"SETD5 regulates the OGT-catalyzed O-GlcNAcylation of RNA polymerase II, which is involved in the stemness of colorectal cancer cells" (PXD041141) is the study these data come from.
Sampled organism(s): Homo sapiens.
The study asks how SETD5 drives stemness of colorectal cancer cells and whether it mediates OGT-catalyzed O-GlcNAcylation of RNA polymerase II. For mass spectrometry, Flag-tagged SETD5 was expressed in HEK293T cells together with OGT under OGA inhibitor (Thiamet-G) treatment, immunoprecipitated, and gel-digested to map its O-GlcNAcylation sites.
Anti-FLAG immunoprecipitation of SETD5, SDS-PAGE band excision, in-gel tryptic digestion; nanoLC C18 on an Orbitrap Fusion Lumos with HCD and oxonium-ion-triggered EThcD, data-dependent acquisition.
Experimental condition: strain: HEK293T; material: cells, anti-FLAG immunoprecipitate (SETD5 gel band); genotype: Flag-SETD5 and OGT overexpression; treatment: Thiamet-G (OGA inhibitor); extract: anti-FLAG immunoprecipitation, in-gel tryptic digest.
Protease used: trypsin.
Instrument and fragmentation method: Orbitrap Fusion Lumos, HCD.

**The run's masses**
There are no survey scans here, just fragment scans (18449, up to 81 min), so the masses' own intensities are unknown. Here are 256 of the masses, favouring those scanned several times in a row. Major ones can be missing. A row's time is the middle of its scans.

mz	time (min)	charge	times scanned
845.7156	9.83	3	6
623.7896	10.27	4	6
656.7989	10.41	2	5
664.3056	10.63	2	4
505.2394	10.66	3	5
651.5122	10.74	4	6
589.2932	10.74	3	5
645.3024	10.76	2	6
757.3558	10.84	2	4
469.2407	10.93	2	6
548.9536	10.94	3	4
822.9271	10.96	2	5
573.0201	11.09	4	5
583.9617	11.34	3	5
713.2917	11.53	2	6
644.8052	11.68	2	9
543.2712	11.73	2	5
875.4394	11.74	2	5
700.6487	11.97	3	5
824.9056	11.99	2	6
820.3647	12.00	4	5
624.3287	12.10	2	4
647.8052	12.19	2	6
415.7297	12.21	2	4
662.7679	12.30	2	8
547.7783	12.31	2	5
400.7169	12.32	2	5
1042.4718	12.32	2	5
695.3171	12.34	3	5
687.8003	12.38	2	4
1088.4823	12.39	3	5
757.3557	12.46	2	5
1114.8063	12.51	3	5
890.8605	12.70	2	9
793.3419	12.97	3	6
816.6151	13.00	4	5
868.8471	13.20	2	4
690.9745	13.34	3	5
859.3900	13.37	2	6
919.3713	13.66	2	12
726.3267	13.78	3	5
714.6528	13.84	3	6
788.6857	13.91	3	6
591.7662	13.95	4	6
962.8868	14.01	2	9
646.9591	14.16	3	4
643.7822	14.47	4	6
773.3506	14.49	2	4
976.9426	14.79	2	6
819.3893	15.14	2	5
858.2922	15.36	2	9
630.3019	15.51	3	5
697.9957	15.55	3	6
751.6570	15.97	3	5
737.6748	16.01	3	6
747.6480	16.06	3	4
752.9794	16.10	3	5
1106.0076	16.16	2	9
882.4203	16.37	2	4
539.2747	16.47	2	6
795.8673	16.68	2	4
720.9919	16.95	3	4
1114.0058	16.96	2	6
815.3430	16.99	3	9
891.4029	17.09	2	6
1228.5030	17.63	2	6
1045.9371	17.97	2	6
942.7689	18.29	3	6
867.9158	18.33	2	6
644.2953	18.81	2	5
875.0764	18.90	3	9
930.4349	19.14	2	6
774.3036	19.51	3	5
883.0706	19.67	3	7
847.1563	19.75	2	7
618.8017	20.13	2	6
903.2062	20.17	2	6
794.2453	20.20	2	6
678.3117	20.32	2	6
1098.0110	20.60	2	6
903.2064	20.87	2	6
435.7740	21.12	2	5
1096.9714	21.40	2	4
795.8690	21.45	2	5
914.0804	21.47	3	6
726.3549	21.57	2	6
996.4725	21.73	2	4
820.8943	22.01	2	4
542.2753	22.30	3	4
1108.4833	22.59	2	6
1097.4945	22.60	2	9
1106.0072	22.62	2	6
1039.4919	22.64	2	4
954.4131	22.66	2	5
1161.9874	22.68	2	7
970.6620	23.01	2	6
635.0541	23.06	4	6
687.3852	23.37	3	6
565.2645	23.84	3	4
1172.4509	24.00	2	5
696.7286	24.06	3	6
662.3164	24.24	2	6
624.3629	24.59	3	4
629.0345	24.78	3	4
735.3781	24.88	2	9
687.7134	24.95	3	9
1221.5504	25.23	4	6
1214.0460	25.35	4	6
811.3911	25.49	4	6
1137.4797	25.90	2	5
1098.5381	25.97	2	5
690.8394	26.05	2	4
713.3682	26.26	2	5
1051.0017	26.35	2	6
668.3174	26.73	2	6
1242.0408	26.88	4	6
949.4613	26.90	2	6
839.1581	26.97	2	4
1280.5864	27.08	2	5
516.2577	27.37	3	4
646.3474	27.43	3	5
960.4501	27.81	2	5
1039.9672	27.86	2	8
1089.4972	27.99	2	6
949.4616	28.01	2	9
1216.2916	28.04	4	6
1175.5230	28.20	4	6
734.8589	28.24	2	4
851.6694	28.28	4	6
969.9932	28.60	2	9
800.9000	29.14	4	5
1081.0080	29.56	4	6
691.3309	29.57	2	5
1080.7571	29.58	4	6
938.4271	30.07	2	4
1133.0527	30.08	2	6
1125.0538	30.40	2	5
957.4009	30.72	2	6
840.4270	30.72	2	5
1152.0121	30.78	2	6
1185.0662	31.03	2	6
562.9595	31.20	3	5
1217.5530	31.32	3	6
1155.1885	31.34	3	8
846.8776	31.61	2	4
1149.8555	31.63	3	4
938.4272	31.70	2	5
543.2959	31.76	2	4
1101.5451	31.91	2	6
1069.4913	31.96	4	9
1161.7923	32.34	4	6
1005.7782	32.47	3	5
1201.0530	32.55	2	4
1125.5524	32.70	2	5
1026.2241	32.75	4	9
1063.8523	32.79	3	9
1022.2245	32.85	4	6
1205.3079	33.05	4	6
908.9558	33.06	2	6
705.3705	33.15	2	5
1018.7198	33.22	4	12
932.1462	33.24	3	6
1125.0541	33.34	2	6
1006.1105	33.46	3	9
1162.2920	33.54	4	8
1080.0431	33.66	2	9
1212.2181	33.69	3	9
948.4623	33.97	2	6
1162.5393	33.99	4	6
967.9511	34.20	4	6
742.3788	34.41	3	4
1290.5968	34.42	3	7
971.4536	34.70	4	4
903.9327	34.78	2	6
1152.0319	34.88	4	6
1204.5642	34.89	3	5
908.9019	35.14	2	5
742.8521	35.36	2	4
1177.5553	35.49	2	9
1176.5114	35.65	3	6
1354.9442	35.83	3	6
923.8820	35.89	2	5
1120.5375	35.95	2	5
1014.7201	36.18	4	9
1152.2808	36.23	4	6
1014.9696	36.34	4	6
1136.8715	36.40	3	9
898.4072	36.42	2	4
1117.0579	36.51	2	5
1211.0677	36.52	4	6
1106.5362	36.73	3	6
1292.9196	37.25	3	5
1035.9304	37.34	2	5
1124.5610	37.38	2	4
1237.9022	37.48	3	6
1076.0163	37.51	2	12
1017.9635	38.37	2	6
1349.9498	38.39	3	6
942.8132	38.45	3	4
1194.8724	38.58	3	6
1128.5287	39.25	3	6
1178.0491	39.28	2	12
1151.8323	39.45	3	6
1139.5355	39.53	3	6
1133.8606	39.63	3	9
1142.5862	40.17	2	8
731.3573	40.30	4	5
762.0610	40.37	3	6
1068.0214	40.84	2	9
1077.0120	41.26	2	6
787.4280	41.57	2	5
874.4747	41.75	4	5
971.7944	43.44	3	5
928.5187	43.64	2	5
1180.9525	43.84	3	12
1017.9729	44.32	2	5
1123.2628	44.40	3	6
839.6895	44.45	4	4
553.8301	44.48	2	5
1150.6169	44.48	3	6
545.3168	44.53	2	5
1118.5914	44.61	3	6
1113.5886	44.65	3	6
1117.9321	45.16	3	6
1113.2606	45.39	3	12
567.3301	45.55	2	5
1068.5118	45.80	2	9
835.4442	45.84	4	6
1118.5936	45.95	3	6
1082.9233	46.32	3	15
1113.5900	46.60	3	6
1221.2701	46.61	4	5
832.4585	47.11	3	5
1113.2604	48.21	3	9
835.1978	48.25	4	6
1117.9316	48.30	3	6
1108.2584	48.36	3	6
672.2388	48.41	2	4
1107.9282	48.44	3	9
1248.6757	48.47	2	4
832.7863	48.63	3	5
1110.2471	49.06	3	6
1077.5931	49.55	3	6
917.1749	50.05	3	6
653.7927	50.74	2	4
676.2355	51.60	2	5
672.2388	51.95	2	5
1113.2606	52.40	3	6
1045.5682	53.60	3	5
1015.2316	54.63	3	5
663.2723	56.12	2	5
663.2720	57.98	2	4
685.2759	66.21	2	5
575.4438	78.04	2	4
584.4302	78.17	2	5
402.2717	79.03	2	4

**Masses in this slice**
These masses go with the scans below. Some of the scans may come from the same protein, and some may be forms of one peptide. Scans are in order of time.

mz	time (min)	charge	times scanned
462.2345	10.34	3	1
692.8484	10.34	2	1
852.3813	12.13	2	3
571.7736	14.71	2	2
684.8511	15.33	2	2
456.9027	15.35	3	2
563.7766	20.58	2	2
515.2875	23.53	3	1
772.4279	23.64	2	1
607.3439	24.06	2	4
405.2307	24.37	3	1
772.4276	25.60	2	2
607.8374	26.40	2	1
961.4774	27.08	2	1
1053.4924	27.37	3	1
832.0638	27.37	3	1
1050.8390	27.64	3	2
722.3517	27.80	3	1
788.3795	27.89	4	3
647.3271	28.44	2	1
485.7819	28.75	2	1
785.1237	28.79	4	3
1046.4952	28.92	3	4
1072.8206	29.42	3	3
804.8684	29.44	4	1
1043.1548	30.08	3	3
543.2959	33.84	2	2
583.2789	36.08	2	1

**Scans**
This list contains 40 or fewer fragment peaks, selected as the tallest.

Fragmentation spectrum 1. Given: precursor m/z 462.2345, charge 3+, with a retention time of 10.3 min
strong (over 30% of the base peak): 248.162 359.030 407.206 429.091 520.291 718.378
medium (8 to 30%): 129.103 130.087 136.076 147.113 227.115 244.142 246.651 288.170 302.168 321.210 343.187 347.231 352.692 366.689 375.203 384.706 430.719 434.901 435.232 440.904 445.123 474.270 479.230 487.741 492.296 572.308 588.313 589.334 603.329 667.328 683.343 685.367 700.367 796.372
Fragment matches:
147.113 y1
248.162 y2
347.231 y3
589.334 y5
718.378 y6
244.142 b2
407.206 b3
520.291 b4
667.328 b5
796.372 b6
129.103 y1-H2O
130.087 y1-NH3
572.308 y5-NH3
700.367 y6-H2O
227.115 b2-NH3
603.329 b5-CH4SO
492.296 a4
440.904 precursor-CH4SO(3+)
136.076 Imm-Y
ID: SRYLM[Oxidation]EQNVTK, confident, 99%
Source protein: Histone-lysine N-methyltransferase SETD5 (SETD5, Q9C0A6)

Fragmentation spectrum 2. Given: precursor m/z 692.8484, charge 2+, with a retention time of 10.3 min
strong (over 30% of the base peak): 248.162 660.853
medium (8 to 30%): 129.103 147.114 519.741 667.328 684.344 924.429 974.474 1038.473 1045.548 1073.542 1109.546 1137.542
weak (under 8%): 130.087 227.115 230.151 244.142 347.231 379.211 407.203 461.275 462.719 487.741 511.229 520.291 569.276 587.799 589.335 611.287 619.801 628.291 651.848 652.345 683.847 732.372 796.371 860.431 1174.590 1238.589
Same neutral mass as scan 1, in a different charge state and at about the same time. Recurring here: that scan's b3, b4, b5, b6, y1, y2, y3 and y5.
Fragment matches:
147.114 y1
248.162 y2
347.231 y3
461.275 y4
589.335 y5
244.142 b2
407.203 b3
520.291 b4
667.328 b5
796.371 b6
924.429 b7
462.719 b7(2+)
1038.473 b8
519.741 b8(2+)
1137.542 b9
569.276 b9(2+)
1238.589 b10
619.801 b10(2+)
129.103 y1-H2O
130.087 y1-NH3
230.151 y2-H2O
227.115 b2-NH3
732.372 b6-CH4SO
860.431 b7-CH4SO
974.474 b8-CH4SO
511.229 b8-NH3(2+)
1073.542 b9-CH4SO
1174.590 b10-CH4SO
611.287 b10-NH3(2+)
379.211 a3
1109.546 a9
660.853 precursor-CH4SO(2+)
683.847 precursor-H2O(2+)
684.344 precursor-NH3(2+)
ID: SRYLM[Oxidation]EQNVTK, confident, 99%
Source protein: Histone-lysine N-methyltransferase SETD5 (SETD5, Q9C0A6)

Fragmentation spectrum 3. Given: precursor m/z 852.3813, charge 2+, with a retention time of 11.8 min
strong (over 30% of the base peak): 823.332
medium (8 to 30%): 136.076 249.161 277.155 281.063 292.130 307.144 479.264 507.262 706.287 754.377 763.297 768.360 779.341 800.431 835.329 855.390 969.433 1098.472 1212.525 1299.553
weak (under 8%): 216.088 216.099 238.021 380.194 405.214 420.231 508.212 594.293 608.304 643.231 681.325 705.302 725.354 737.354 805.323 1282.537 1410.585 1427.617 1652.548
Fragment matches:
307.144 y2
420.231 y3
507.262 y4
594.293 y5
681.325 y6
768.360 y7
855.390 y8
969.433 y9
1098.472 y10
1212.525 y11
1299.553 y12
1427.617 y13
277.155 b2
405.214 b3
1282.537 y12-NH3
1410.585 y13-NH3
705.302 y13-H2O(2+)
249.161 a2
216.099 QS internal
292.130 YQ internal
136.076 Imm-Y
ID: LYQSNENSSSSSIC[Carbamidomethyl]K, confident, 99%
Source protein: Histone-lysine N-methyltransferase SETD5 (SETD5, Q9C0A6)

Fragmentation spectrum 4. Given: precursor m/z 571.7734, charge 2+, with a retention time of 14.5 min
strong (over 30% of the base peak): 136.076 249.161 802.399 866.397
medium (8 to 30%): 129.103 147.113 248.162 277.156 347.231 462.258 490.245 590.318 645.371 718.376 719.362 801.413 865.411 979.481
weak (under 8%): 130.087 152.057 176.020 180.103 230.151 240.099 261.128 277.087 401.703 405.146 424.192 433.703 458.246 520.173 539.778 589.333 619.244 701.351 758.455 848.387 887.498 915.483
Compared with scan 1, this peptide measures about 242.15 Da lighter. The peaks in common include that scan's y1, y2 and y3.
Fragment matches:
147.113 y1
248.162 y2
347.231 y3
462.258 y4
590.318 y5
719.362 y6
866.397 y7
433.703 y7(2+)
979.481 y8
490.245 y8(2+)
277.156 b2
424.192 b3
129.103 y1-H2O
130.087 y1-NH3
230.151 y2-H2O
701.351 y6-H2O
802.399 y7-CH4SO
848.387 y7-H2O
401.703 y7-CH4SO(2+)
915.483 y8-CH4SO
458.246 y8-CH4SO(2+)
249.161 a2
539.778 precursor-CH4SO(2+)
261.128 LM[Oxidation] internal
277.087 M[Oxidation]E internal
405.146 M[Oxidation]EQ internal
520.173 M[Oxidation]EQN[Deamidated] internal
136.076 Imm-Y
ID: YLM[Oxidation]EQN[Deamidated]VTK, confident, 99%
Source protein: Histone-lysine N-methyltransferase SETD5 (SETD5, Q9C0A6)

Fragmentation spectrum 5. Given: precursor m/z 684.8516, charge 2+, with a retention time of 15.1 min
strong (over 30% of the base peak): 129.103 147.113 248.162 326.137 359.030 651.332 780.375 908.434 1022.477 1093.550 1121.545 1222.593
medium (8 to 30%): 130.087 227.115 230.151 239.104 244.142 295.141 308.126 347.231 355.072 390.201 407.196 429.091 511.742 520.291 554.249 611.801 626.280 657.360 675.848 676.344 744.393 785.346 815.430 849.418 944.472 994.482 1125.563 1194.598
Compared with scan 1, the neutral mass is about 15.99 Da lighter. Recurring here: that scan's b2, b4, y1, y2 and y3. Moved by the same mass: scan 1's b5 to 651.332, b6 to 780.375.
Fragment matches:
147.113 y1
248.162 y2
347.231 y3
849.418 y7
1125.563 y9
244.142 b2
520.291 b4
651.332 b5
780.375 b6
908.434 b7
1022.477 b8
511.742 b8(2+)
1121.545 b9
1222.593 b10
611.801 b10(2+)
129.103 y1-H2O
130.087 y1-NH3
230.151 y2-H2O
227.115 b2-NH3
994.482 a8
1093.550 a9
1194.598 a10
675.848 precursor-H2O(2+)
676.344 precursor-NH3(2+)
ID: SRYLMEQNVTK, confident, 99%
Source protein: Histone-lysine N-methyltransferase SETD5 (SETD5, Q9C0A6)

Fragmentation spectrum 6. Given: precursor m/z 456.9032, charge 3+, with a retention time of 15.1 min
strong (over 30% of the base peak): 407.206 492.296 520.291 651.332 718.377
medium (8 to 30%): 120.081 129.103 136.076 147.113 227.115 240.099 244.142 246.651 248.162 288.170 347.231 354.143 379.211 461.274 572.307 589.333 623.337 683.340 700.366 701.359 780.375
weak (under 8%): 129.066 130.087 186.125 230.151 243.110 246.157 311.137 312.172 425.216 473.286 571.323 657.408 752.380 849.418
The same neutral mass as scan 5, at another charge and at about the same time. The peaks in common include that scan's b2, b4, b5, b6, y1, y2, y3 and y7.
Fragment matches:
147.113 y1
248.162 y2
347.231 y3
461.274 y4
589.333 y5
718.377 y6
849.418 y7
425.216 y7(2+)
244.142 b2
407.206 b3
520.291 b4
651.332 b5
780.375 b6
129.103 y1-H2O
130.087 y1-NH3
230.151 y2-H2O
571.323 y5-H2O
572.307 y5-NH3
700.366 y6-H2O
227.115 b2-NH3
379.211 a3
492.296 a4
623.337 a5
752.380 a6
243.110 QN internal
136.076 Imm-Y
ID: SRYLMEQNVTK, confident, 99%
Source protein: Histone-lysine N-methyltransferase SETD5 (SETD5, Q9C0A6)

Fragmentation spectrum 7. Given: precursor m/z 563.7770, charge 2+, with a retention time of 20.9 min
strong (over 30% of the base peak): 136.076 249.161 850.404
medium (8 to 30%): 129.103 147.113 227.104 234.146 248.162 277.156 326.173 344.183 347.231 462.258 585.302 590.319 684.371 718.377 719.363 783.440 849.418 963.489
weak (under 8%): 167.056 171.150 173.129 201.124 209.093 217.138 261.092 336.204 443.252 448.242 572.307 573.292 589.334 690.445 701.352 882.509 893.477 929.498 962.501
Relative to scan 4, the neutral mass is about 15.99 Da lighter. The peaks in common include that scan's b2, y1, y2, y3, y4, y5 and y6. Shifted by that mass: that scan's y7 to 850.404, y8 to 963.489.
Fragment matches:
147.113 y1
248.162 y2
347.231 y3
462.258 y4
590.319 y5
719.363 y6
850.404 y7
963.489 y8
277.156 b2
129.103 y1-H2O
572.307 y5-H2O
573.292 y5-NH3
701.352 y6-H2O
249.161 a2
173.129 VT-CO internal
201.124 VT internal
261.092 ME internal
136.076 Imm-Y
ID: YLMEQN[Deamidated]VTK, confident, 99%
Source protein: Histone-lysine N-methyltransferase SETD5 (SETD5, Q9C0A6)

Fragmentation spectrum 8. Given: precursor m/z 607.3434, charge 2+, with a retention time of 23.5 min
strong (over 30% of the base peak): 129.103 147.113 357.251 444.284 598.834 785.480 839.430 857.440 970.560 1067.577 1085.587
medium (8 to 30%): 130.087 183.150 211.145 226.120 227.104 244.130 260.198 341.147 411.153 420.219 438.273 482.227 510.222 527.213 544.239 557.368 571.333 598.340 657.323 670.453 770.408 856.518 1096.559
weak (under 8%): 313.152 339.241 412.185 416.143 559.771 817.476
Fragment matches:
147.113 y1
260.198 y2
357.251 y3
444.284 y4
557.368 y5
670.453 y6
785.480 y7
856.518 y8
970.560 y9
1085.587 y10
244.130 b2
544.239 b5
657.323 b6
770.408 b7
857.440 b8
1067.577 b10
129.103 y1-H2O
130.087 y1-NH3
339.241 y3-H2O
226.120 b2-H2O
227.104 b2-NH3
341.147 b3-NH3
412.185 b4-NH3
527.213 b5-NH3
839.430 b8-H2O
420.219 b8-H2O(2+)
598.340 precursor-H2O(2+)
598.834 precursor-NH3(2+)
183.150 PL-CO internal
211.145 PL internal
416.143 DNAD internal
ID: KDNADLLSPLK, confident, 99%
Source protein: Histone-lysine N-methyltransferase SETD5 (SETD5, Q9C0A6)

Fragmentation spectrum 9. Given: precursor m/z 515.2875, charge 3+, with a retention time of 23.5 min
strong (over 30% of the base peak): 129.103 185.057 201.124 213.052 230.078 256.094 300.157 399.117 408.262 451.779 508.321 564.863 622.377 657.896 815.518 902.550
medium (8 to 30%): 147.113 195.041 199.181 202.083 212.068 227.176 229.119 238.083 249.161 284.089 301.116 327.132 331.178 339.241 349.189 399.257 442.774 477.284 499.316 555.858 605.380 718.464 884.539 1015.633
Fragment matches:
147.113 y1
349.189 y2
477.284 y3
605.380 y4
718.464 y5
815.518 y6
408.262 y6(2+)
902.550 y7
451.779 y7(2+)
1015.633 y8
508.321 y8(2+)
564.863 y9(2+)
622.377 y10(2+)
657.896 y11(2+)
230.078 b2
301.116 b3
129.103 y1-H2O
331.178 y2-H2O
884.539 y7-H2O
442.774 y7-H2O(2+)
499.316 y8-H2O(2+)
555.858 y9-H2O(2+)
212.068 b2-H2O
213.052 b2-NH3
284.089 b3-NH3
399.117 b4-NH3
202.083 a2
199.181 LL-CO internal
201.124 LS internal
227.176 LL internal
229.119 DL internal
300.157 ADL internal
339.241 PLK internal
ID: DNADLLSPLKKW[Oxidation]K, fairly confident, 90%
Source protein: Histone-lysine N-methyltransferase SETD5 (SETD5, Q9C0A6)

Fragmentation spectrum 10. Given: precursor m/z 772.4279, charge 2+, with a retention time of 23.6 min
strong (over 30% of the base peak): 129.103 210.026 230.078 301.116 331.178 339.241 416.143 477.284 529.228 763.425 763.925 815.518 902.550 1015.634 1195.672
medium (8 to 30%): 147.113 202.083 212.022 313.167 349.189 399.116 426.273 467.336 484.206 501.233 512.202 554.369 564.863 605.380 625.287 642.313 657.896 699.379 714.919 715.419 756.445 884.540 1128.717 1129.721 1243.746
Same neutral mass as scan 9, in a different charge state and at about the same time. The peaks in common include scan 9's y2, y3, y4, y6, y7, y8, y9(2+) and y11(2+).
Fragment matches:
147.113 y1
349.189 y2
477.284 y3
605.380 y4
815.518 y6
902.550 y7
1015.634 y8
1128.717 y9
564.863 y9(2+)
1243.746 y10
657.896 y11(2+)
714.919 y12(2+)
230.078 b2
301.116 b3
416.143 b4
529.228 b5
642.313 b6
1195.672 b11
699.379 b12(2+)
129.103 y1-H2O
331.178 y2-H2O
884.540 y7-H2O
399.116 b4-NH3
512.202 b5-NH3
625.287 b6-NH3
202.083 a2
501.233 a5
763.425 precursor-H2O(2+)
339.241 PLK internal
426.273 SPLK internal
467.336 PLKK internal
715.419 y12(2+)+i
763.925 precursor-H2O(2+)+i
1129.721 y9+i
ID: DNADLLSPLKKW[Oxidation]K, fairly confident, 90%
Source protein: Histone-lysine N-methyltransferase SETD5 (SETD5, Q9C0A6)

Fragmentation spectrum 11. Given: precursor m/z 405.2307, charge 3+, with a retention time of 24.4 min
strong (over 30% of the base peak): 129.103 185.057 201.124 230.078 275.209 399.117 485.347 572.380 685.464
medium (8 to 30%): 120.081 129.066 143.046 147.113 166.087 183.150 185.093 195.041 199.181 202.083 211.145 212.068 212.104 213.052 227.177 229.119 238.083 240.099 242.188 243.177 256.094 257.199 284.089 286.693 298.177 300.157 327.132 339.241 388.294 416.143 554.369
Against scan 9, this peptide measures about 330.17 Da lighter. Recurring here: scan 9's b2 and y1. Moved by the same mass, divided by the ion's charge: scan 9's y4 to 275.209 (y2 here), y5 to 388.294 (y3 here), y6 to 485.347 (y4 here), y6(2+) to 243.177 (y4(2+) here), y7 to 572.380 (y5 here).
Fragment matches:
147.113 y1
275.209 y2
388.294 y3
485.347 y4
243.177 y4(2+)
572.380 y5
286.693 y5(2+)
685.464 y6
230.078 b2
416.143 b4
129.103 y1-H2O
257.199 y2-H2O
554.369 y5-H2O
212.068 b2-H2O
213.052 b2-NH3
284.089 b3-NH3
399.117 b4-NH3
202.083 a2
183.150 PL-CO internal
185.093 SP internal
199.181 LL-CO internal
201.124 LS internal
211.145 PL internal
227.177 LL internal
229.119 DL internal
242.188 LK internal
298.177 LSP internal
300.157 ADL internal
339.241 PLK internal
ID: DNADLLSPLKK, confident, 99%
Source protein: Histone-lysine N-methyltransferase SETD5 (SETD5, Q9C0A6)

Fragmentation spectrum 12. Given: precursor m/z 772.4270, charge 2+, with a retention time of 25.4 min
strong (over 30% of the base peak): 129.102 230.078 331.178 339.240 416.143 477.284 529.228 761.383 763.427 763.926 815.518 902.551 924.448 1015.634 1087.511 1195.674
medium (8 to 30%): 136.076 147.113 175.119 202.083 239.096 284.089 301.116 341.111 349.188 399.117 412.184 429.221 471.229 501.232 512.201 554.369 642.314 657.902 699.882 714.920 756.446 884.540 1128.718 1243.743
The same neutral mass as scan 9, in a different charge state, but 2 min later. Shared peaks include that scan's b3, y1, y2, y3, y6, y7, y8 and y11(2+).
Fragment matches:
147.113 y1
349.188 y2
477.284 y3
815.518 y6
902.551 y7
1015.634 y8
1128.718 y9
1243.743 y10
657.902 y11(2+)
714.920 y12(2+)
230.078 b2
301.116 b3
416.143 b4
529.228 b5
642.314 b6
1195.674 b11
129.102 y1-H2O
331.178 y2-H2O
884.540 y7-H2O
284.089 b3-NH3
399.117 b4-NH3
512.201 b5-NH3
202.083 a2
501.232 a5
763.427 precursor-H2O(2+)
339.240 PLK internal
763.926 precursor-H2O(2+)+i
ID: DNADLLSPLKKW[Oxidation]K, fairly confident, 90%
Source protein: Histone-lysine N-methyltransferase SETD5 (SETD5, Q9C0A6)

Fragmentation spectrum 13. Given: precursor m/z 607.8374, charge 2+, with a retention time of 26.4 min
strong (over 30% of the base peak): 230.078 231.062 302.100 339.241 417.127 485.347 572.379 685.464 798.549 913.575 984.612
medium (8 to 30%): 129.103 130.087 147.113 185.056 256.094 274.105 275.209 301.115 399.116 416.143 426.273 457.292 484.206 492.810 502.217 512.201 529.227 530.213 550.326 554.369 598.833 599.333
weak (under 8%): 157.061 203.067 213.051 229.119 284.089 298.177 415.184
Compared with scan 11, this peptide measures about 0.99 Da heavier. The peaks in common include that scan's y1, y2, y4, y5 and y6. Shifted by that mass: scan 11's b2 to 231.062, b4 to 417.127.
Fragment matches:
147.113 y1
275.209 y2
485.347 y4
572.379 y5
685.464 y6
798.549 y7
913.575 y8
457.292 y8(2+)
984.612 y9
492.810 y9(2+)
550.326 y10(2+)
231.062 b2
302.100 b3
417.127 b4
530.213 b5
129.103 y1-H2O
130.087 y1-NH3
554.369 y5-H2O
213.051 b2-H2O
284.089 b3-H2O
399.116 b4-H2O
512.201 b5-H2O
203.067 a2
274.105 a3
502.217 a5
598.833 precursor-H2O(2+)
229.119 DL internal
298.177 LSP internal
339.241 PLK internal
415.184 N[Deamidated]ADL internal
426.273 SPLK internal
599.333 precursor-H2O(2+)+i
ID: DN[Deamidated]ADLLSPLKK, confident, 99%
Source protein: Histone-lysine N-methyltransferase SETD5 (SETD5, Q9C0A6)

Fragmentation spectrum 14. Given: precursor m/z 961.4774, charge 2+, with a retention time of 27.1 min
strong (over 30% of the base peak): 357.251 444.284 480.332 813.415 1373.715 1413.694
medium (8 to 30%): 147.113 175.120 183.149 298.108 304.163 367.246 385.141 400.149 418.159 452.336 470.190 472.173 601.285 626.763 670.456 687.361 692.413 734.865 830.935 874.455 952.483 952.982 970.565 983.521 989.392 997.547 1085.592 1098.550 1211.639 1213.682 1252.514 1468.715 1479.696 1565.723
Against scan 8, the neutral mass is about 708.27 Da heavier. The peaks in common include that scan's y1, y3, y4, y6, y9 and y10. Shifted by that mass: scan 8's b5 to 1252.514 (b12 here), b8 to 1565.723 (b15 here).
Fragment matches:
147.113 y1
357.251 y3
444.284 y4
670.456 y6
970.565 y9
1085.592 y10
1213.682 y11
1373.715 y12
687.361 y12(2+)
830.935 y15(2+)
874.455 y16(2+)
1252.514 b12
626.763 b12(2+)
1565.723 b15
418.159 b5-H2O
952.483 precursor-H2O(2+)
952.982 precursor-NH3(2+)
ID: SSSSSIC[Carbamidomethyl]KDNADLLSPLK, confident, 99%
Source protein: Histone-lysine N-methyltransferase SETD5 (SETD5, Q9C0A6)

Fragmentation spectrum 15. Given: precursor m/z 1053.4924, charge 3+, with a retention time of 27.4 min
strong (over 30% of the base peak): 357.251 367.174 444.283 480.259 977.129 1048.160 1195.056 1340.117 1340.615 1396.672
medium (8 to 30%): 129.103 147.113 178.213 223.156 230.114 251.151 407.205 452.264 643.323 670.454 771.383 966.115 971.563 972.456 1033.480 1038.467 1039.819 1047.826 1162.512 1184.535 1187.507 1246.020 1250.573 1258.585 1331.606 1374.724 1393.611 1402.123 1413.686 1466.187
Fragment matches:
147.113 y1
357.251 y3
444.283 y4
670.454 y6
1258.585 y23(2+)
1340.117 y24(2+)
1396.672 y25(2+)
977.129 y26(3+)
230.114 b2
367.174 b3
480.259 b4
643.323 b5
771.383 b6
972.456 b8
1187.507 b21(2+)
129.103 y1-H2O
1331.606 y24-NH3(2+)
452.264 a4
1047.826 precursor-NH3(3+)
223.156 HL-CO internal
251.151 HL internal
1048.160 precursor-NH3(3+)+i
1340.615 y24(2+)+i
ID: TQHLYQSNENSSSSSIC[Carbamidomethyl]KDNADLLSPLK plus a sodium ion in place of a proton (+21.982 Da), site not determined, tentative, 40%
Source protein: Histone-lysine N-methyltransferase SETD5 (SETD5, Q9C0A6), if the peptide is right

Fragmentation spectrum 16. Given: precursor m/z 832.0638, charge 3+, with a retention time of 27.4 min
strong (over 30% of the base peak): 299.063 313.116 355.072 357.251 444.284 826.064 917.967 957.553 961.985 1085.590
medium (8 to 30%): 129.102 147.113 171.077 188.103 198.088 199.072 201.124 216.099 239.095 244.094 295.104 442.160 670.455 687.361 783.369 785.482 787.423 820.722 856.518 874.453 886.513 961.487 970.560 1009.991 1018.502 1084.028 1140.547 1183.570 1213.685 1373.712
Relative to scan 14, the neutral mass is about 572.23 Da heavier. Shared peaks include that scan's y4, y6, y9, y10, y11, y12, y12(2+) and y16(2+).
Fragment matches:
147.113 y1
357.251 y3
444.284 y4
670.455 y6
785.482 y7
856.518 y8
970.560 y9
1085.590 y10
1213.685 y11
1373.712 y12
687.361 y12(2+)
787.423 y14(2+)
874.453 y16(2+)
917.967 y17(2+)
961.487 y18(2+)
1018.502 y19(2+)
1183.570 y22(2+)
216.099 b2
129.102 y1-H2O
1009.991 y19-NH3(2+)
198.088 b2-H2O
199.072 b2-NH3
313.116 b3-NH3
442.160 b4-NH3
188.103 a2
826.064 precursor-H2O(3+)
201.124 SI internal
244.094 NE internal
961.985 y18(2+)+i
ID: QSNENSSSSSIC[Carbamidomethyl]KDNADLLSPLK, confident, 99%
Source protein: Histone-lysine N-methyltransferase SETD5 (SETD5, Q9C0A6)

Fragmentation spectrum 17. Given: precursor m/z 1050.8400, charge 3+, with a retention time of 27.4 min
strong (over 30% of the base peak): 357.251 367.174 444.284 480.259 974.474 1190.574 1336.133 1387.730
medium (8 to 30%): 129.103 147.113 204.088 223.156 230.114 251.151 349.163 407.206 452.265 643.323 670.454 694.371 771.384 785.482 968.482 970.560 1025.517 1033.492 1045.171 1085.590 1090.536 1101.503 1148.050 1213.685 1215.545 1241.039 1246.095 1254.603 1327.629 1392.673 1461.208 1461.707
Compared with scan 16, the neutral mass is about 656.33 Da heavier. Shared peaks include scan 16's y1, y3, y4, y6, y7, y9, y10 and y11.
Fragment matches:
147.113 y1
357.251 y3
444.284 y4
670.454 y6
785.482 y7
970.560 y9
1085.590 y10
1213.685 y11
1387.730 y12
694.371 y12(2+)
1025.517 y19(2+)
1190.574 y22(2+)
1254.603 y23(2+)
1336.133 y24(2+)
1392.673 y25(2+)
1461.208 y26(2+)
974.474 y26(3+)
230.114 b2
367.174 b3
480.259 b4
643.323 b5
771.384 b6
1101.503 b9
1215.545 b10
1241.039 b22(2+)
129.103 y1-H2O
1246.095 y23-NH3(2+)
1327.629 y24-NH3(2+)
349.163 b3-H2O
452.265 a4
1045.171 precursor-NH3(3+)
223.156 HL-CO internal
251.151 HL internal
1461.707 y26(2+)+i
ID: TQHLYQSNENSSSSSIC[Propionamide]KDNADLLSPLK, fairly confident, 90%
Source protein: Histone-lysine N-methyltransferase SETD5 (SETD5, Q9C0A6)

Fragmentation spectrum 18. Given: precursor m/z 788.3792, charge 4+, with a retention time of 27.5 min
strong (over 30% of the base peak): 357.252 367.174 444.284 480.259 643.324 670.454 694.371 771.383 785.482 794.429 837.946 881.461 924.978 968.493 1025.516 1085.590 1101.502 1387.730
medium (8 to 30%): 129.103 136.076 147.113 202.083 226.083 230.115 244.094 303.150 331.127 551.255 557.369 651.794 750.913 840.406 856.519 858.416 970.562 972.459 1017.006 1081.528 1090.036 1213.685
Same neutral mass as scan 17, in a different charge state and at about the same time. The peaks in common include that scan's y6, y7, y9, y10, y11, y12, y12(2+) and y19(2+).
Fragment matches:
147.113 y1
357.252 y3
444.284 y4
557.369 y5
670.454 y6
785.482 y7
856.519 y8
970.562 y9
1085.590 y10
1213.685 y11
1387.730 y12
694.371 y12(2+)
750.913 y13(2+)
794.429 y14(2+)
837.946 y15(2+)
881.461 y16(2+)
924.978 y17(2+)
968.493 y18(2+)
1025.516 y19(2+)
1090.036 y20(2+)
230.115 b2
367.174 b3
480.259 b4
643.324 b5
771.383 b6
858.416 b7
972.459 b8
1101.502 b9
551.255 b9(2+)
651.794 b11(2+)
129.103 y1-H2O
1017.006 y19-NH3(2+)
1081.528 y20-NH3(2+)
840.406 b7-H2O
202.083 SN internal
226.083 NE-H2O internal
244.094 NE internal
303.150 C[Propionamide]K internal
331.127 SNE internal
136.076 Imm-Y
ID: TQHLYQSNENSSSSSIC[Propionamide]KDNADLLSPLK, fairly confident, 90%
Source protein: Histone-lysine N-methyltransferase SETD5 (SETD5, Q9C0A6)

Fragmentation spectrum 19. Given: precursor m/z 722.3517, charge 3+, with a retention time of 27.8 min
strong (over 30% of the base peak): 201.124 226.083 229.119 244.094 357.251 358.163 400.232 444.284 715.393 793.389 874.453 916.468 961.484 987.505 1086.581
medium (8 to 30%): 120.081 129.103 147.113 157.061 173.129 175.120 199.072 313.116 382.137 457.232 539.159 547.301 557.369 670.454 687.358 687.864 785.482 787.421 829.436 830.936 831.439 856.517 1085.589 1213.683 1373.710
Against scan 14, the neutral mass is about 243.09 Da heavier. The peaks in common include that scan's y4, y6, y10, y11, y12, y12(2+), y15(2+) and y16(2+).
Fragment matches:
147.113 y1
357.251 y3
444.284 y4
557.369 y5
670.454 y6
785.482 y7
856.517 y8
1085.589 y10
1213.683 y11
1373.710 y12
687.358 y12(2+)
787.421 y14(2+)
830.936 y15(2+)
874.453 y16(2+)
961.484 y18(2+)
244.094 b2
129.103 y1-H2O
226.083 b2-H2O
313.116 b3-H2O
687.864 y12(2+)+i
831.439 y15(2+)+i
ID: ENSSSSSIC[Carbamidomethyl]KDNADLLSPLK, confident, 99%
Source protein: Histone-lysine N-methyltransferase SETD5 (SETD5, Q9C0A6)

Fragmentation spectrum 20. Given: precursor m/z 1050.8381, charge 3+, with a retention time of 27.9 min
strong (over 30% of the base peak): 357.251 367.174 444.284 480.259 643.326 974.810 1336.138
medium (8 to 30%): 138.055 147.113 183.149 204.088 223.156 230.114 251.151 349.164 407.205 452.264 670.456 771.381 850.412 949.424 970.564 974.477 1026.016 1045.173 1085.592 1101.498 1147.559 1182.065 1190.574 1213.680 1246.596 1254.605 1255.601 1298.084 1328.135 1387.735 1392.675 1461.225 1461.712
Same neutral mass as scan 18, at another charge and at about the same time. Recurring here: that scan's y1, y3, y4, y6, y9, y10, y11 and y12.
Fragment matches:
147.113 y1
357.251 y3
444.284 y4
670.456 y6
970.564 y9
1085.592 y10
1213.680 y11
1387.735 y12
1190.574 y22(2+)
1254.605 y23(2+)
1336.138 y24(2+)
1392.675 y25(2+)
1461.225 y26(2+)
974.477 y26(3+)
230.114 b2
367.174 b3
480.259 b4
643.326 b5
771.381 b6
1101.498 b9
1182.065 y22-NH3(2+)
349.164 b3-H2O
452.264 a4
1045.173 precursor-NH3(3+)
223.156 HL-CO internal
251.151 HL internal
974.810 y26(3+)+i
ID: TQHLYQSNENSSSSSIC[Propionamide]KDNADLLSPLK, fairly confident, 90%
Source protein: Histone-lysine N-methyltransferase SETD5 (SETD5, Q9C0A6)

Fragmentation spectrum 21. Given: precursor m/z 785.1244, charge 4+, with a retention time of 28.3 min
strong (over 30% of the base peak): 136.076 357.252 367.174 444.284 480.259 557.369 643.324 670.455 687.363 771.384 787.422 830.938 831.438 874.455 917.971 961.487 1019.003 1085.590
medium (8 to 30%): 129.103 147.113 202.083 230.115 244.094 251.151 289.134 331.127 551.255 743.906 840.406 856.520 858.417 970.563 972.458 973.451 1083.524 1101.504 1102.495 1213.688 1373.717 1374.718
Compared with scan 18, this peptide measures about 13.02 Da lighter. Shared peaks include that scan's y3, y4, y5, y6, y8, y9, y10 and y11. Shifted by that mass, divided by the ion's charge: scan 18's y19(2+) to 1019.003, y20(2+) to 1083.524.
Fragment matches:
147.113 y1
357.252 y3
444.284 y4
557.369 y5
670.455 y6
856.520 y8
970.563 y9
1085.590 y10
1213.688 y11
1373.717 y12
687.363 y12(2+)
743.906 y13(2+)
787.422 y14(2+)
830.938 y15(2+)
874.455 y16(2+)
917.971 y17(2+)
961.487 y18(2+)
1019.003 y19(2+)
1083.524 y20(2+)
230.115 b2
367.174 b3
480.259 b4
643.324 b5
771.384 b6
858.417 b7
972.458 b8
1101.504 b9
551.255 b9(2+)
129.103 y1-H2O
840.406 b7-H2O
202.083 SN internal
244.094 NE internal
251.151 HL internal
289.134 C[Carbamidomethyl]K internal
331.127 SNE internal
136.076 Imm-Y
831.438 y15(2+)+i
1374.718 y12+i
ID: TQHLYQSNEN[Deamidated]SSSSSIC[Carbamidomethyl]KDNADLLSPLK, confident, 98%
Source protein: Histone-lysine N-methyltransferase SETD5 (SETD5, Q9C0A6)

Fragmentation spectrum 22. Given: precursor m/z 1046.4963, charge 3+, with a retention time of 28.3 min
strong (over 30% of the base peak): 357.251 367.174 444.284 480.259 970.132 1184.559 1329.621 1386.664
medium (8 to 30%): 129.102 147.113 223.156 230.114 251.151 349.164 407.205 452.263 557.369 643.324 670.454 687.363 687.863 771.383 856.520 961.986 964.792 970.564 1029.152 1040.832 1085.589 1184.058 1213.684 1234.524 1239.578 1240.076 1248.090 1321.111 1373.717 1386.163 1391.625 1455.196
Fragment matches:
147.113 y1
357.251 y3
444.284 y4
557.369 y5
670.454 y6
856.520 y8
970.564 y9
1085.589 y10
1213.684 y11
1373.717 y12
687.363 y12(2+)
1184.058 y22(2+)
1248.090 y23(2+)
1329.621 y24(2+)
1386.163 y25(2+)
970.132 y26(3+)
230.114 b2
367.174 b3
480.259 b4
643.324 b5
771.383 b6
1234.524 b22(2+)
129.102 y1-H2O
1239.578 y23-NH3(2+)
1321.111 y24-NH3(2+)
349.164 b3-H2O
452.263 a4
1040.832 precursor-NH3(3+)
223.156 HL-CO internal
251.151 HL internal
687.863 y12(2+)+i
1184.559 y22(2+)+i
1240.076 y23-NH3(2+)+i
1386.664 y25(2+)+i
ID: TQHLYQSN[Deamidated]ENSSSSSIC[Carbamidomethyl]KDNADLLSPLK, tentative, 40%; else TQHLYQSNEN[Deamidated]SSSSSIC[Carbamidomethyl]KDNADLLSPLK, tentative, 40%
These differ only in where the modification sits.
Source protein: Histone-lysine N-methyltransferase SETD5 (SETD5, Q9C0A6)

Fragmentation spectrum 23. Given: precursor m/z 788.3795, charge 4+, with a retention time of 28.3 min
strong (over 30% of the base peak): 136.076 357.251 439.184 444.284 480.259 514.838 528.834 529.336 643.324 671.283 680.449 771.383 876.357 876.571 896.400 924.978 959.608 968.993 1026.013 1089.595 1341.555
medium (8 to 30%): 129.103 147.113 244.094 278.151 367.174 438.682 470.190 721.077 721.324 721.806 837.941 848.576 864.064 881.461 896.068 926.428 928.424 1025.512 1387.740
Fragment matches:
147.113 y1
357.251 y3
444.284 y4
1387.740 y12
837.941 y15(2+)
881.461 y16(2+)
924.978 y17(2+)
1025.512 y19(2+)
367.174 b3
480.259 b4
643.324 b5
771.383 b6
129.103 y1-H2O
136.076 Imm-Y
1026.013 y19(2+)+i
ID: TQHLYQSNENSSSSSIC[Propionamide]KDNADLLSPLK, doubtful, 35%
Source protein: Histone-lysine N-methyltransferase SETD5 (SETD5, Q9C0A6), if the peptide is right

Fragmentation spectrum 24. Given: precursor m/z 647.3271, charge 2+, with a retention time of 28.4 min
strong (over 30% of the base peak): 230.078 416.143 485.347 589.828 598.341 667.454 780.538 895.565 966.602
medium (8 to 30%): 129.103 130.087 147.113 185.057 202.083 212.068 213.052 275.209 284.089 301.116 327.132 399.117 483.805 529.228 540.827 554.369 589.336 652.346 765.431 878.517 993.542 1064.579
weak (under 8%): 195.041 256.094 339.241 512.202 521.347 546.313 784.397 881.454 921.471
Against scan 11, the neutral mass is about 79.97 Da heavier. Recurring here: scan 11's b2, b4, y1, y2 and y4. Shifted by that mass: that scan's y5 to 652.346, y6 to 765.431.
Fragment matches:
147.113 y1
275.209 y2
485.347 y4
652.346 y5
765.431 y6
878.517 y7
993.542 y8
1064.579 y9
230.078 b2
301.116 b3
416.143 b4
529.228 b5
129.103 y1-H2O
130.087 y1-NH3
554.369 y5-H3PO4
667.454 y6-H3PO4
780.538 y7-H3PO4
895.565 y8-H3PO4
966.602 y9-H3PO4
483.805 y9-H3PO4(2+)
540.827 y10-H3PO4(2+)
212.068 b2-H2O
213.052 b2-NH3
284.089 b3-NH3
399.117 b4-NH3
512.202 b5-NH3
921.471 b9-H3PO4
202.083 a2
598.341 precursor-H3PO4(2+)
339.241 PLK internal
ID: DNADLLS[Phospho]PLKK, confident, 99%
Source protein: Histone-lysine N-methyltransferase SETD5 (SETD5, Q9C0A6)

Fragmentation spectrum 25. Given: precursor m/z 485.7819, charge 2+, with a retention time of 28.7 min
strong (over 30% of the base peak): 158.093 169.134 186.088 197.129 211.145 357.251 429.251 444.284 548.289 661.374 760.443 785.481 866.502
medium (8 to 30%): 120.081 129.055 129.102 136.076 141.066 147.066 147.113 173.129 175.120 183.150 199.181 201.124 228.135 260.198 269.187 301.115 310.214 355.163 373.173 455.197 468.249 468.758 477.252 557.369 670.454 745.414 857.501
Relative to scan 8, the neutral mass is about 243.12 Da lighter. Recurring here: that scan's y1, y2, y3, y4, y5, y6 and y7. Moved by the same mass: scan 8's b5 to 301.115 (b3 here).
Fragment matches:
147.113 y1
260.198 y2
357.251 y3
444.284 y4
557.369 y5
670.454 y6
785.481 y7
186.088 b2
301.115 b3
129.102 y1-H2O
158.093 a2
ID: NADLLSPLK, confident, 99%
Source protein: Histone-lysine N-methyltransferase SETD5 (SETD5, Q9C0A6)

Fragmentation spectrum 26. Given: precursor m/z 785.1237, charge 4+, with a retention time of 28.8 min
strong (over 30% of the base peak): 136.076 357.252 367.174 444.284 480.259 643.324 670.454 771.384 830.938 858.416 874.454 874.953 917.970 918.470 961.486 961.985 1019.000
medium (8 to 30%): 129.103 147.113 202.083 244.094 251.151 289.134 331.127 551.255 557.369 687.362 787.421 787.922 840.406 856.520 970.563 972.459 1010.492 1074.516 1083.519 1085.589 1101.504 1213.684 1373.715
Same precursor as scan 21. The peaks in common include that scan's y12(2+), y14(2+), y15(2+), y16(2+), y17(2+), y18(2+), y19(2+) and y20(2+).
Fragment matches:
147.113 y1
357.252 y3
444.284 y4
557.369 y5
670.454 y6
856.520 y8
970.563 y9
1085.589 y10
1213.684 y11
1373.715 y12
687.362 y12(2+)
787.421 y14(2+)
830.938 y15(2+)
874.454 y16(2+)
917.970 y17(2+)
961.486 y18(2+)
1019.000 y19(2+)
1083.519 y20(2+)
367.174 b3
480.259 b4
643.324 b5
771.384 b6
858.416 b7
972.459 b8
1101.504 b9
551.255 b9(2+)
129.103 y1-H2O
1010.492 y19-NH3(2+)
1074.516 y20-H2O(2+)
840.406 b7-H2O
202.083 SN internal
244.094 NE internal
251.151 HL internal
289.134 C[Carbamidomethyl]K internal
331.127 SNE internal
136.076 Imm-Y
787.922 y14(2+)+i
874.953 y16(2+)+i
918.470 y17(2+)+i
961.985 y18(2+)+i
ID: TQHLYQSNEN[Deamidated]SSSSSIC[Carbamidomethyl]KDNADLLSPLK, fairly confident, 95%
Source protein: Histone-lysine N-methyltransferase SETD5 (SETD5, Q9C0A6)

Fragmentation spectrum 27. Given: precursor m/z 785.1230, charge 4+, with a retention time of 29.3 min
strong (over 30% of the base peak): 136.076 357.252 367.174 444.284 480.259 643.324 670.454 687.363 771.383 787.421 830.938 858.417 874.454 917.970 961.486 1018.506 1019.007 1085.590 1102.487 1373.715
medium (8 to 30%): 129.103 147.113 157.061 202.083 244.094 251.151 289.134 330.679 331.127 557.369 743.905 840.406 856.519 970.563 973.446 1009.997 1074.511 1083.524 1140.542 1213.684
Same precursor as scan 26 and at about the same time. A modification may sit on another residue here, which would move the fragments between the two sites. Shared peaks include scan 26's y11, y12, y12(2+), y14(2+), y15(2+), y16(2+), y17(2+) and y18(2+).
Fragment matches:
147.113 y1
357.252 y3
444.284 y4
557.369 y5
670.454 y6
856.519 y8
970.563 y9
1085.590 y10
1213.684 y11
1373.715 y12
687.363 y12(2+)
743.905 y13(2+)
787.421 y14(2+)
830.938 y15(2+)
874.454 y16(2+)
917.970 y17(2+)
961.486 y18(2+)
1018.506 y19(2+)
1140.542 y21(2+)
367.174 b3
480.259 b4
643.324 b5
771.383 b6
858.417 b7
973.446 b8
1102.487 b9
129.103 y1-H2O
1009.997 y19-NH3(2+)
1074.511 y20-NH3(2+)
840.406 b7-H2O
202.083 NS internal
244.094 EN internal
251.151 HL internal
289.134 C[Carbamidomethyl]K internal
331.127 QSN[Deamidated] internal
136.076 Imm-Y
1019.007 y19(2+)+i
ID: TQHLYQSN[Deamidated]ENSSSSSIC[Carbamidomethyl]KDNADLLSPLK, fairly confident, 90%
Source protein: Histone-lysine N-methyltransferase SETD5 (SETD5, Q9C0A6)

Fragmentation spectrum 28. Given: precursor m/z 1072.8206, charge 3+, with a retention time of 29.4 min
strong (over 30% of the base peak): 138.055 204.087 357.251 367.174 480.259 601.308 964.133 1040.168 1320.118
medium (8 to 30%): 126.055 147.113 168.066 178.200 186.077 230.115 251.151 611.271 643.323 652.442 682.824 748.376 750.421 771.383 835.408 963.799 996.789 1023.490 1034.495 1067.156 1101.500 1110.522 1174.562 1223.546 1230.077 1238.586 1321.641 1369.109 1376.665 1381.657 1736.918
Compared with scan 17, this peptide measures about 65.94 Da heavier. Recurring here: that scan's b2, b3, b4, b5, b6, b9, y1 and y3. Moved by the same mass, divided by the ion's charge: that scan's y22(2+) to 1223.546, y24(2+) to 1369.109.
Fragment matches:
147.113 y1
357.251 y3
750.421 y6
1223.546 y22(2+)
1369.109 y24(2+)
230.115 b2
367.174 b3
480.259 b4
643.323 b5
771.383 b6
1101.500 b9
652.442 y6-H3PO4
1174.562 y22-H3PO4(2+)
1238.586 y23-H3PO4(2+)
1320.118 y24-H3PO4(2+)
1376.665 y25-H3PO4(2+)
1040.168 precursor-H3PO4(3+)
1067.156 precursor-NH3(3+)
251.151 HL internal
ID: TQHLYQSNENSSSSSIC[Carbamidomethyl]KDNADLLS[Phospho]PLK, fairly confident, 85%
Source protein: Histone-lysine N-methyltransferase SETD5 (SETD5, Q9C0A6)

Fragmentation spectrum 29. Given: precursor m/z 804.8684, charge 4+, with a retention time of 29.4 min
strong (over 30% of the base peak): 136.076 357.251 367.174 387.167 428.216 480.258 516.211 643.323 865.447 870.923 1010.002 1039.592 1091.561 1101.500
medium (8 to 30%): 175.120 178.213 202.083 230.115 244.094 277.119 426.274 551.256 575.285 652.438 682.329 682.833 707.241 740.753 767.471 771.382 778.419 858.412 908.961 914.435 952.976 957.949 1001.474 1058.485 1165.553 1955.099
Same neutral mass as scan 28, in a different charge state and at about the same time. The peaks in common include that scan's b2, b3, b4, b5, b6, b9 and y3.
Fragment matches:
357.251 y3
865.447 y7
1165.553 y10
870.923 y15(2+)
914.435 y16(2+)
957.949 y17(2+)
1001.474 y18(2+)
1058.485 y19(2+)
230.115 b2
367.174 b3
480.258 b4
643.323 b5
771.382 b6
858.412 b7
1101.500 b9
551.256 b9(2+)
426.274 y4-H3PO4
652.438 y6-H3PO4
767.471 y7-H3PO4
778.419 y14-H3PO4(2+)
908.961 y17-H3PO4(2+)
202.083 SN internal
244.094 NE internal
136.076 Imm-Y
ID: TQHLYQSNENSSSSSIC[Carbamidomethyl]KDNADLLS[Phospho]PLK, confident, 98%
Source protein: Histone-lysine N-methyltransferase SETD5 (SETD5, Q9C0A6)

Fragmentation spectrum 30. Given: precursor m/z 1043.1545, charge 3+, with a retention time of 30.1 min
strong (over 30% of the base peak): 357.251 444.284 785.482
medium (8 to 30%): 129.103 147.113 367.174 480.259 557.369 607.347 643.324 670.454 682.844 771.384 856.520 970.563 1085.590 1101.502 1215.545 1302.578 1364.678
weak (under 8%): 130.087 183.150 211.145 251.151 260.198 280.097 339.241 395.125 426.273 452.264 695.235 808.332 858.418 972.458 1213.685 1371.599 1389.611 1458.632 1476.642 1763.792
Against scan 27, this peptide measures about 10.02 Da lighter. Shared peaks include scan 27's y3, y4, y5, y6, y8, y9, y10 and y11.
Fragment matches:
147.113 y1
260.198 y2
357.251 y3
444.284 y4
557.369 y5
670.454 y6
785.482 y7
856.520 y8
970.563 y9
1085.590 y10
1213.685 y11
607.347 y11(2+)
1364.678 y12
682.844 y12(2+)
367.174 b3
480.259 b4
643.324 b5
771.384 b6
858.418 b7
972.458 b8
1101.502 b9
1215.545 b10
1302.578 b11
1389.611 b12
1476.642 b13
1763.792 b16
129.103 y1-H2O
130.087 y1-NH3
339.241 y3-H2O
426.273 y4-H2O
1371.599 b12-H2O
1458.632 b13-H2O
452.264 a4
183.150 PL-CO internal
211.145 PL internal
251.151 HL internal
280.097 C[Trioxidation]K internal
395.125 C[Trioxidation]KD internal
ID: TQHLYQSNENSSSSSIC[Trioxidation]KDNADLLSPLK, leaning, 75%
Source protein: Histone-lysine N-methyltransferase SETD5 (SETD5, Q9C0A6), if the peptide is right

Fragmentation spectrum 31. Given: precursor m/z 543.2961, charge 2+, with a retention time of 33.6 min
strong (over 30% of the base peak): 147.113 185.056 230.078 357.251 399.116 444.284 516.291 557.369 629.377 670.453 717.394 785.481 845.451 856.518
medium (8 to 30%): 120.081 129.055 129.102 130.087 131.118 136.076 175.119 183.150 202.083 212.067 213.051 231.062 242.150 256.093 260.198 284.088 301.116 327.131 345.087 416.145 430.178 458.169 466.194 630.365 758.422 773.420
Compared with scan 25, the neutral mass is about 115.03 Da heavier. Recurring here: scan 25's y1, y2, y3, y4, y5, y6 and y7. Shifted by that mass: scan 25's b2 to 301.116 (b3 here), b3 to 416.145 (b4 here).
Fragment matches:
147.113 y1
260.198 y2
357.251 y3
444.284 y4
557.369 y5
670.453 y6
785.481 y7
856.518 y8
230.078 b2
301.116 b3
416.145 b4
129.102 y1-H2O
130.087 y1-NH3
212.067 b2-H2O
213.051 b2-NH3
284.088 b3-NH3
399.116 b4-NH3
202.083 a2
ID: DNADLLSPLK, confident, 99%
Source protein: Histone-lysine N-methyltransferase SETD5 (SETD5, Q9C0A6)

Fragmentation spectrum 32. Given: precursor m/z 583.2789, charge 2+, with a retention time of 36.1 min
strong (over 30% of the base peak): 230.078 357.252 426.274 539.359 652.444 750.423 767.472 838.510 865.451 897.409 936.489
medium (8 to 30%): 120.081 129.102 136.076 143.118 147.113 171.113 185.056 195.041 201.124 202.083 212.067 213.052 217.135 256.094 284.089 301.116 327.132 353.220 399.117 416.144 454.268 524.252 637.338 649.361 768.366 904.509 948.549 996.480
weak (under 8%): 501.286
Compared with scan 31, the neutral mass is about 79.97 Da heavier. Recurring here: scan 31's b2, b3, b4, y1 and y3. Moved by the same mass: scan 31's y4 to 524.252, y5 to 637.338, y6 to 750.423, y7 to 865.451, y8 to 936.489.
Fragment matches:
147.113 y1
357.252 y3
524.252 y4
637.338 y5
750.423 y6
865.451 y7
936.489 y8
230.078 b2
301.116 b3
416.144 b4
129.102 y1-H2O
426.274 y4-H3PO4
539.359 y5-H3PO4
652.444 y6-H3PO4
767.472 y7-H3PO4
838.510 y8-H3PO4
212.067 b2-H2O
213.052 b2-NH3
284.089 b3-NH3
399.117 b4-NH3
202.083 a2
ID: DNADLLS[Phospho]PLK, confident, 99%
Source protein: Histone-lysine N-methyltransferase SETD5 (SETD5, Q9C0A6)

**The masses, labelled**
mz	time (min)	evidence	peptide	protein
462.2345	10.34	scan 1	SRYLM[Oxidation]EQNVTK	SETD5
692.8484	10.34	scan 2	SRYLM[Oxidation]EQNVTK	SETD5
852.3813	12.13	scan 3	LYQSNENSSSSSIC[Carbamidomethyl]K	SETD5
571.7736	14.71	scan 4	YLM[Oxidation]EQN[Deamidated]VTK	SETD5
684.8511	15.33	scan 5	SRYLMEQNVTK	SETD5
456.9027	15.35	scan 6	SRYLMEQNVTK	SETD5
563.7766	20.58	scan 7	YLMEQN[Deamidated]VTK	SETD5
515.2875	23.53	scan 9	DNADLLSPLKKW[Oxidation]K	SETD5
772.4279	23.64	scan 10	DNADLLSPLKKW[Oxidation]K	SETD5
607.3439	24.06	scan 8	KDNADLLSPLK	SETD5
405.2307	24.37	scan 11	DNADLLSPLKK	SETD5
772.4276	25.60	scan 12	DNADLLSPLKKW[Oxidation]K	SETD5
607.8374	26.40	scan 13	DN[Deamidated]ADLLSPLKK	SETD5
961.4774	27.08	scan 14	SSSSSIC[Carbamidomethyl]KDNADLLSPLK	SETD5
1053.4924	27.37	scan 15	TQHLYQSNENSSSSSIC[Carbamidomethyl]KDNADLLSPLK and a sodium ion in place of a proton (+21.982 Da), position not fixed by the fragments (only a guess)	SETD5, if the peptide is right
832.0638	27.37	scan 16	QSNENSSSSSIC[Carbamidomethyl]KDNADLLSPLK	SETD5
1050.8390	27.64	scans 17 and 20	TQHLYQSNENSSSSSIC[Propionamide]KDNADLLSPLK	SETD5
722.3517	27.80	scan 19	ENSSSSSIC[Carbamidomethyl]KDNADLLSPLK	SETD5
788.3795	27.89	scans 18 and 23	TQHLYQSNENSSSSSIC[Propionamide]KDNADLLSPLK	SETD5
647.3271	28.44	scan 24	DNADLLS[Phospho]PLKK	SETD5
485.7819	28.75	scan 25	NADLLSPLK	SETD5
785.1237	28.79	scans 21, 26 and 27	TQHLYQSNEN[Deamidated]SSSSSIC[Carbamidomethyl]KDNADLLSPLK	SETD5
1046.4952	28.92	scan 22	TQHLYQSN[Deamidated]ENSSSSSIC[Carbamidomethyl]KDNADLLSPLK (site uncertain)	SETD5
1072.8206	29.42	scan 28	TQHLYQSNENSSSSSIC[Carbamidomethyl]KDNADLLS[Phospho]PLK	SETD5
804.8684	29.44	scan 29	TQHLYQSNENSSSSSIC[Carbamidomethyl]KDNADLLS[Phospho]PLK	SETD5
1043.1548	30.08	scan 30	TQHLYQSNENSSSSSIC[Trioxidation]KDNADLLSPLK (uncertain)	SETD5, if the peptide is right
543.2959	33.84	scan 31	DNADLLSPLK	SETD5
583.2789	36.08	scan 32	DNADLLS[Phospho]PLK	SETD5

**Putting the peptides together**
- Scans 1, 2, 3, 4, 5, 6, 7, 8, 9, 10, 11, 12, 13, 14, 16, 17, 18, 19, 20, 21, 22, 24, 25, 26, 27, 28, 29, 31 and 32: 12 peptides of Histone-lysine N-methyltransferase SETD5 (SETD5, Q9C0A6). These scans cover residues 805-846 of its 1442 residues. Scans 15, 23 and 30 may belong here too.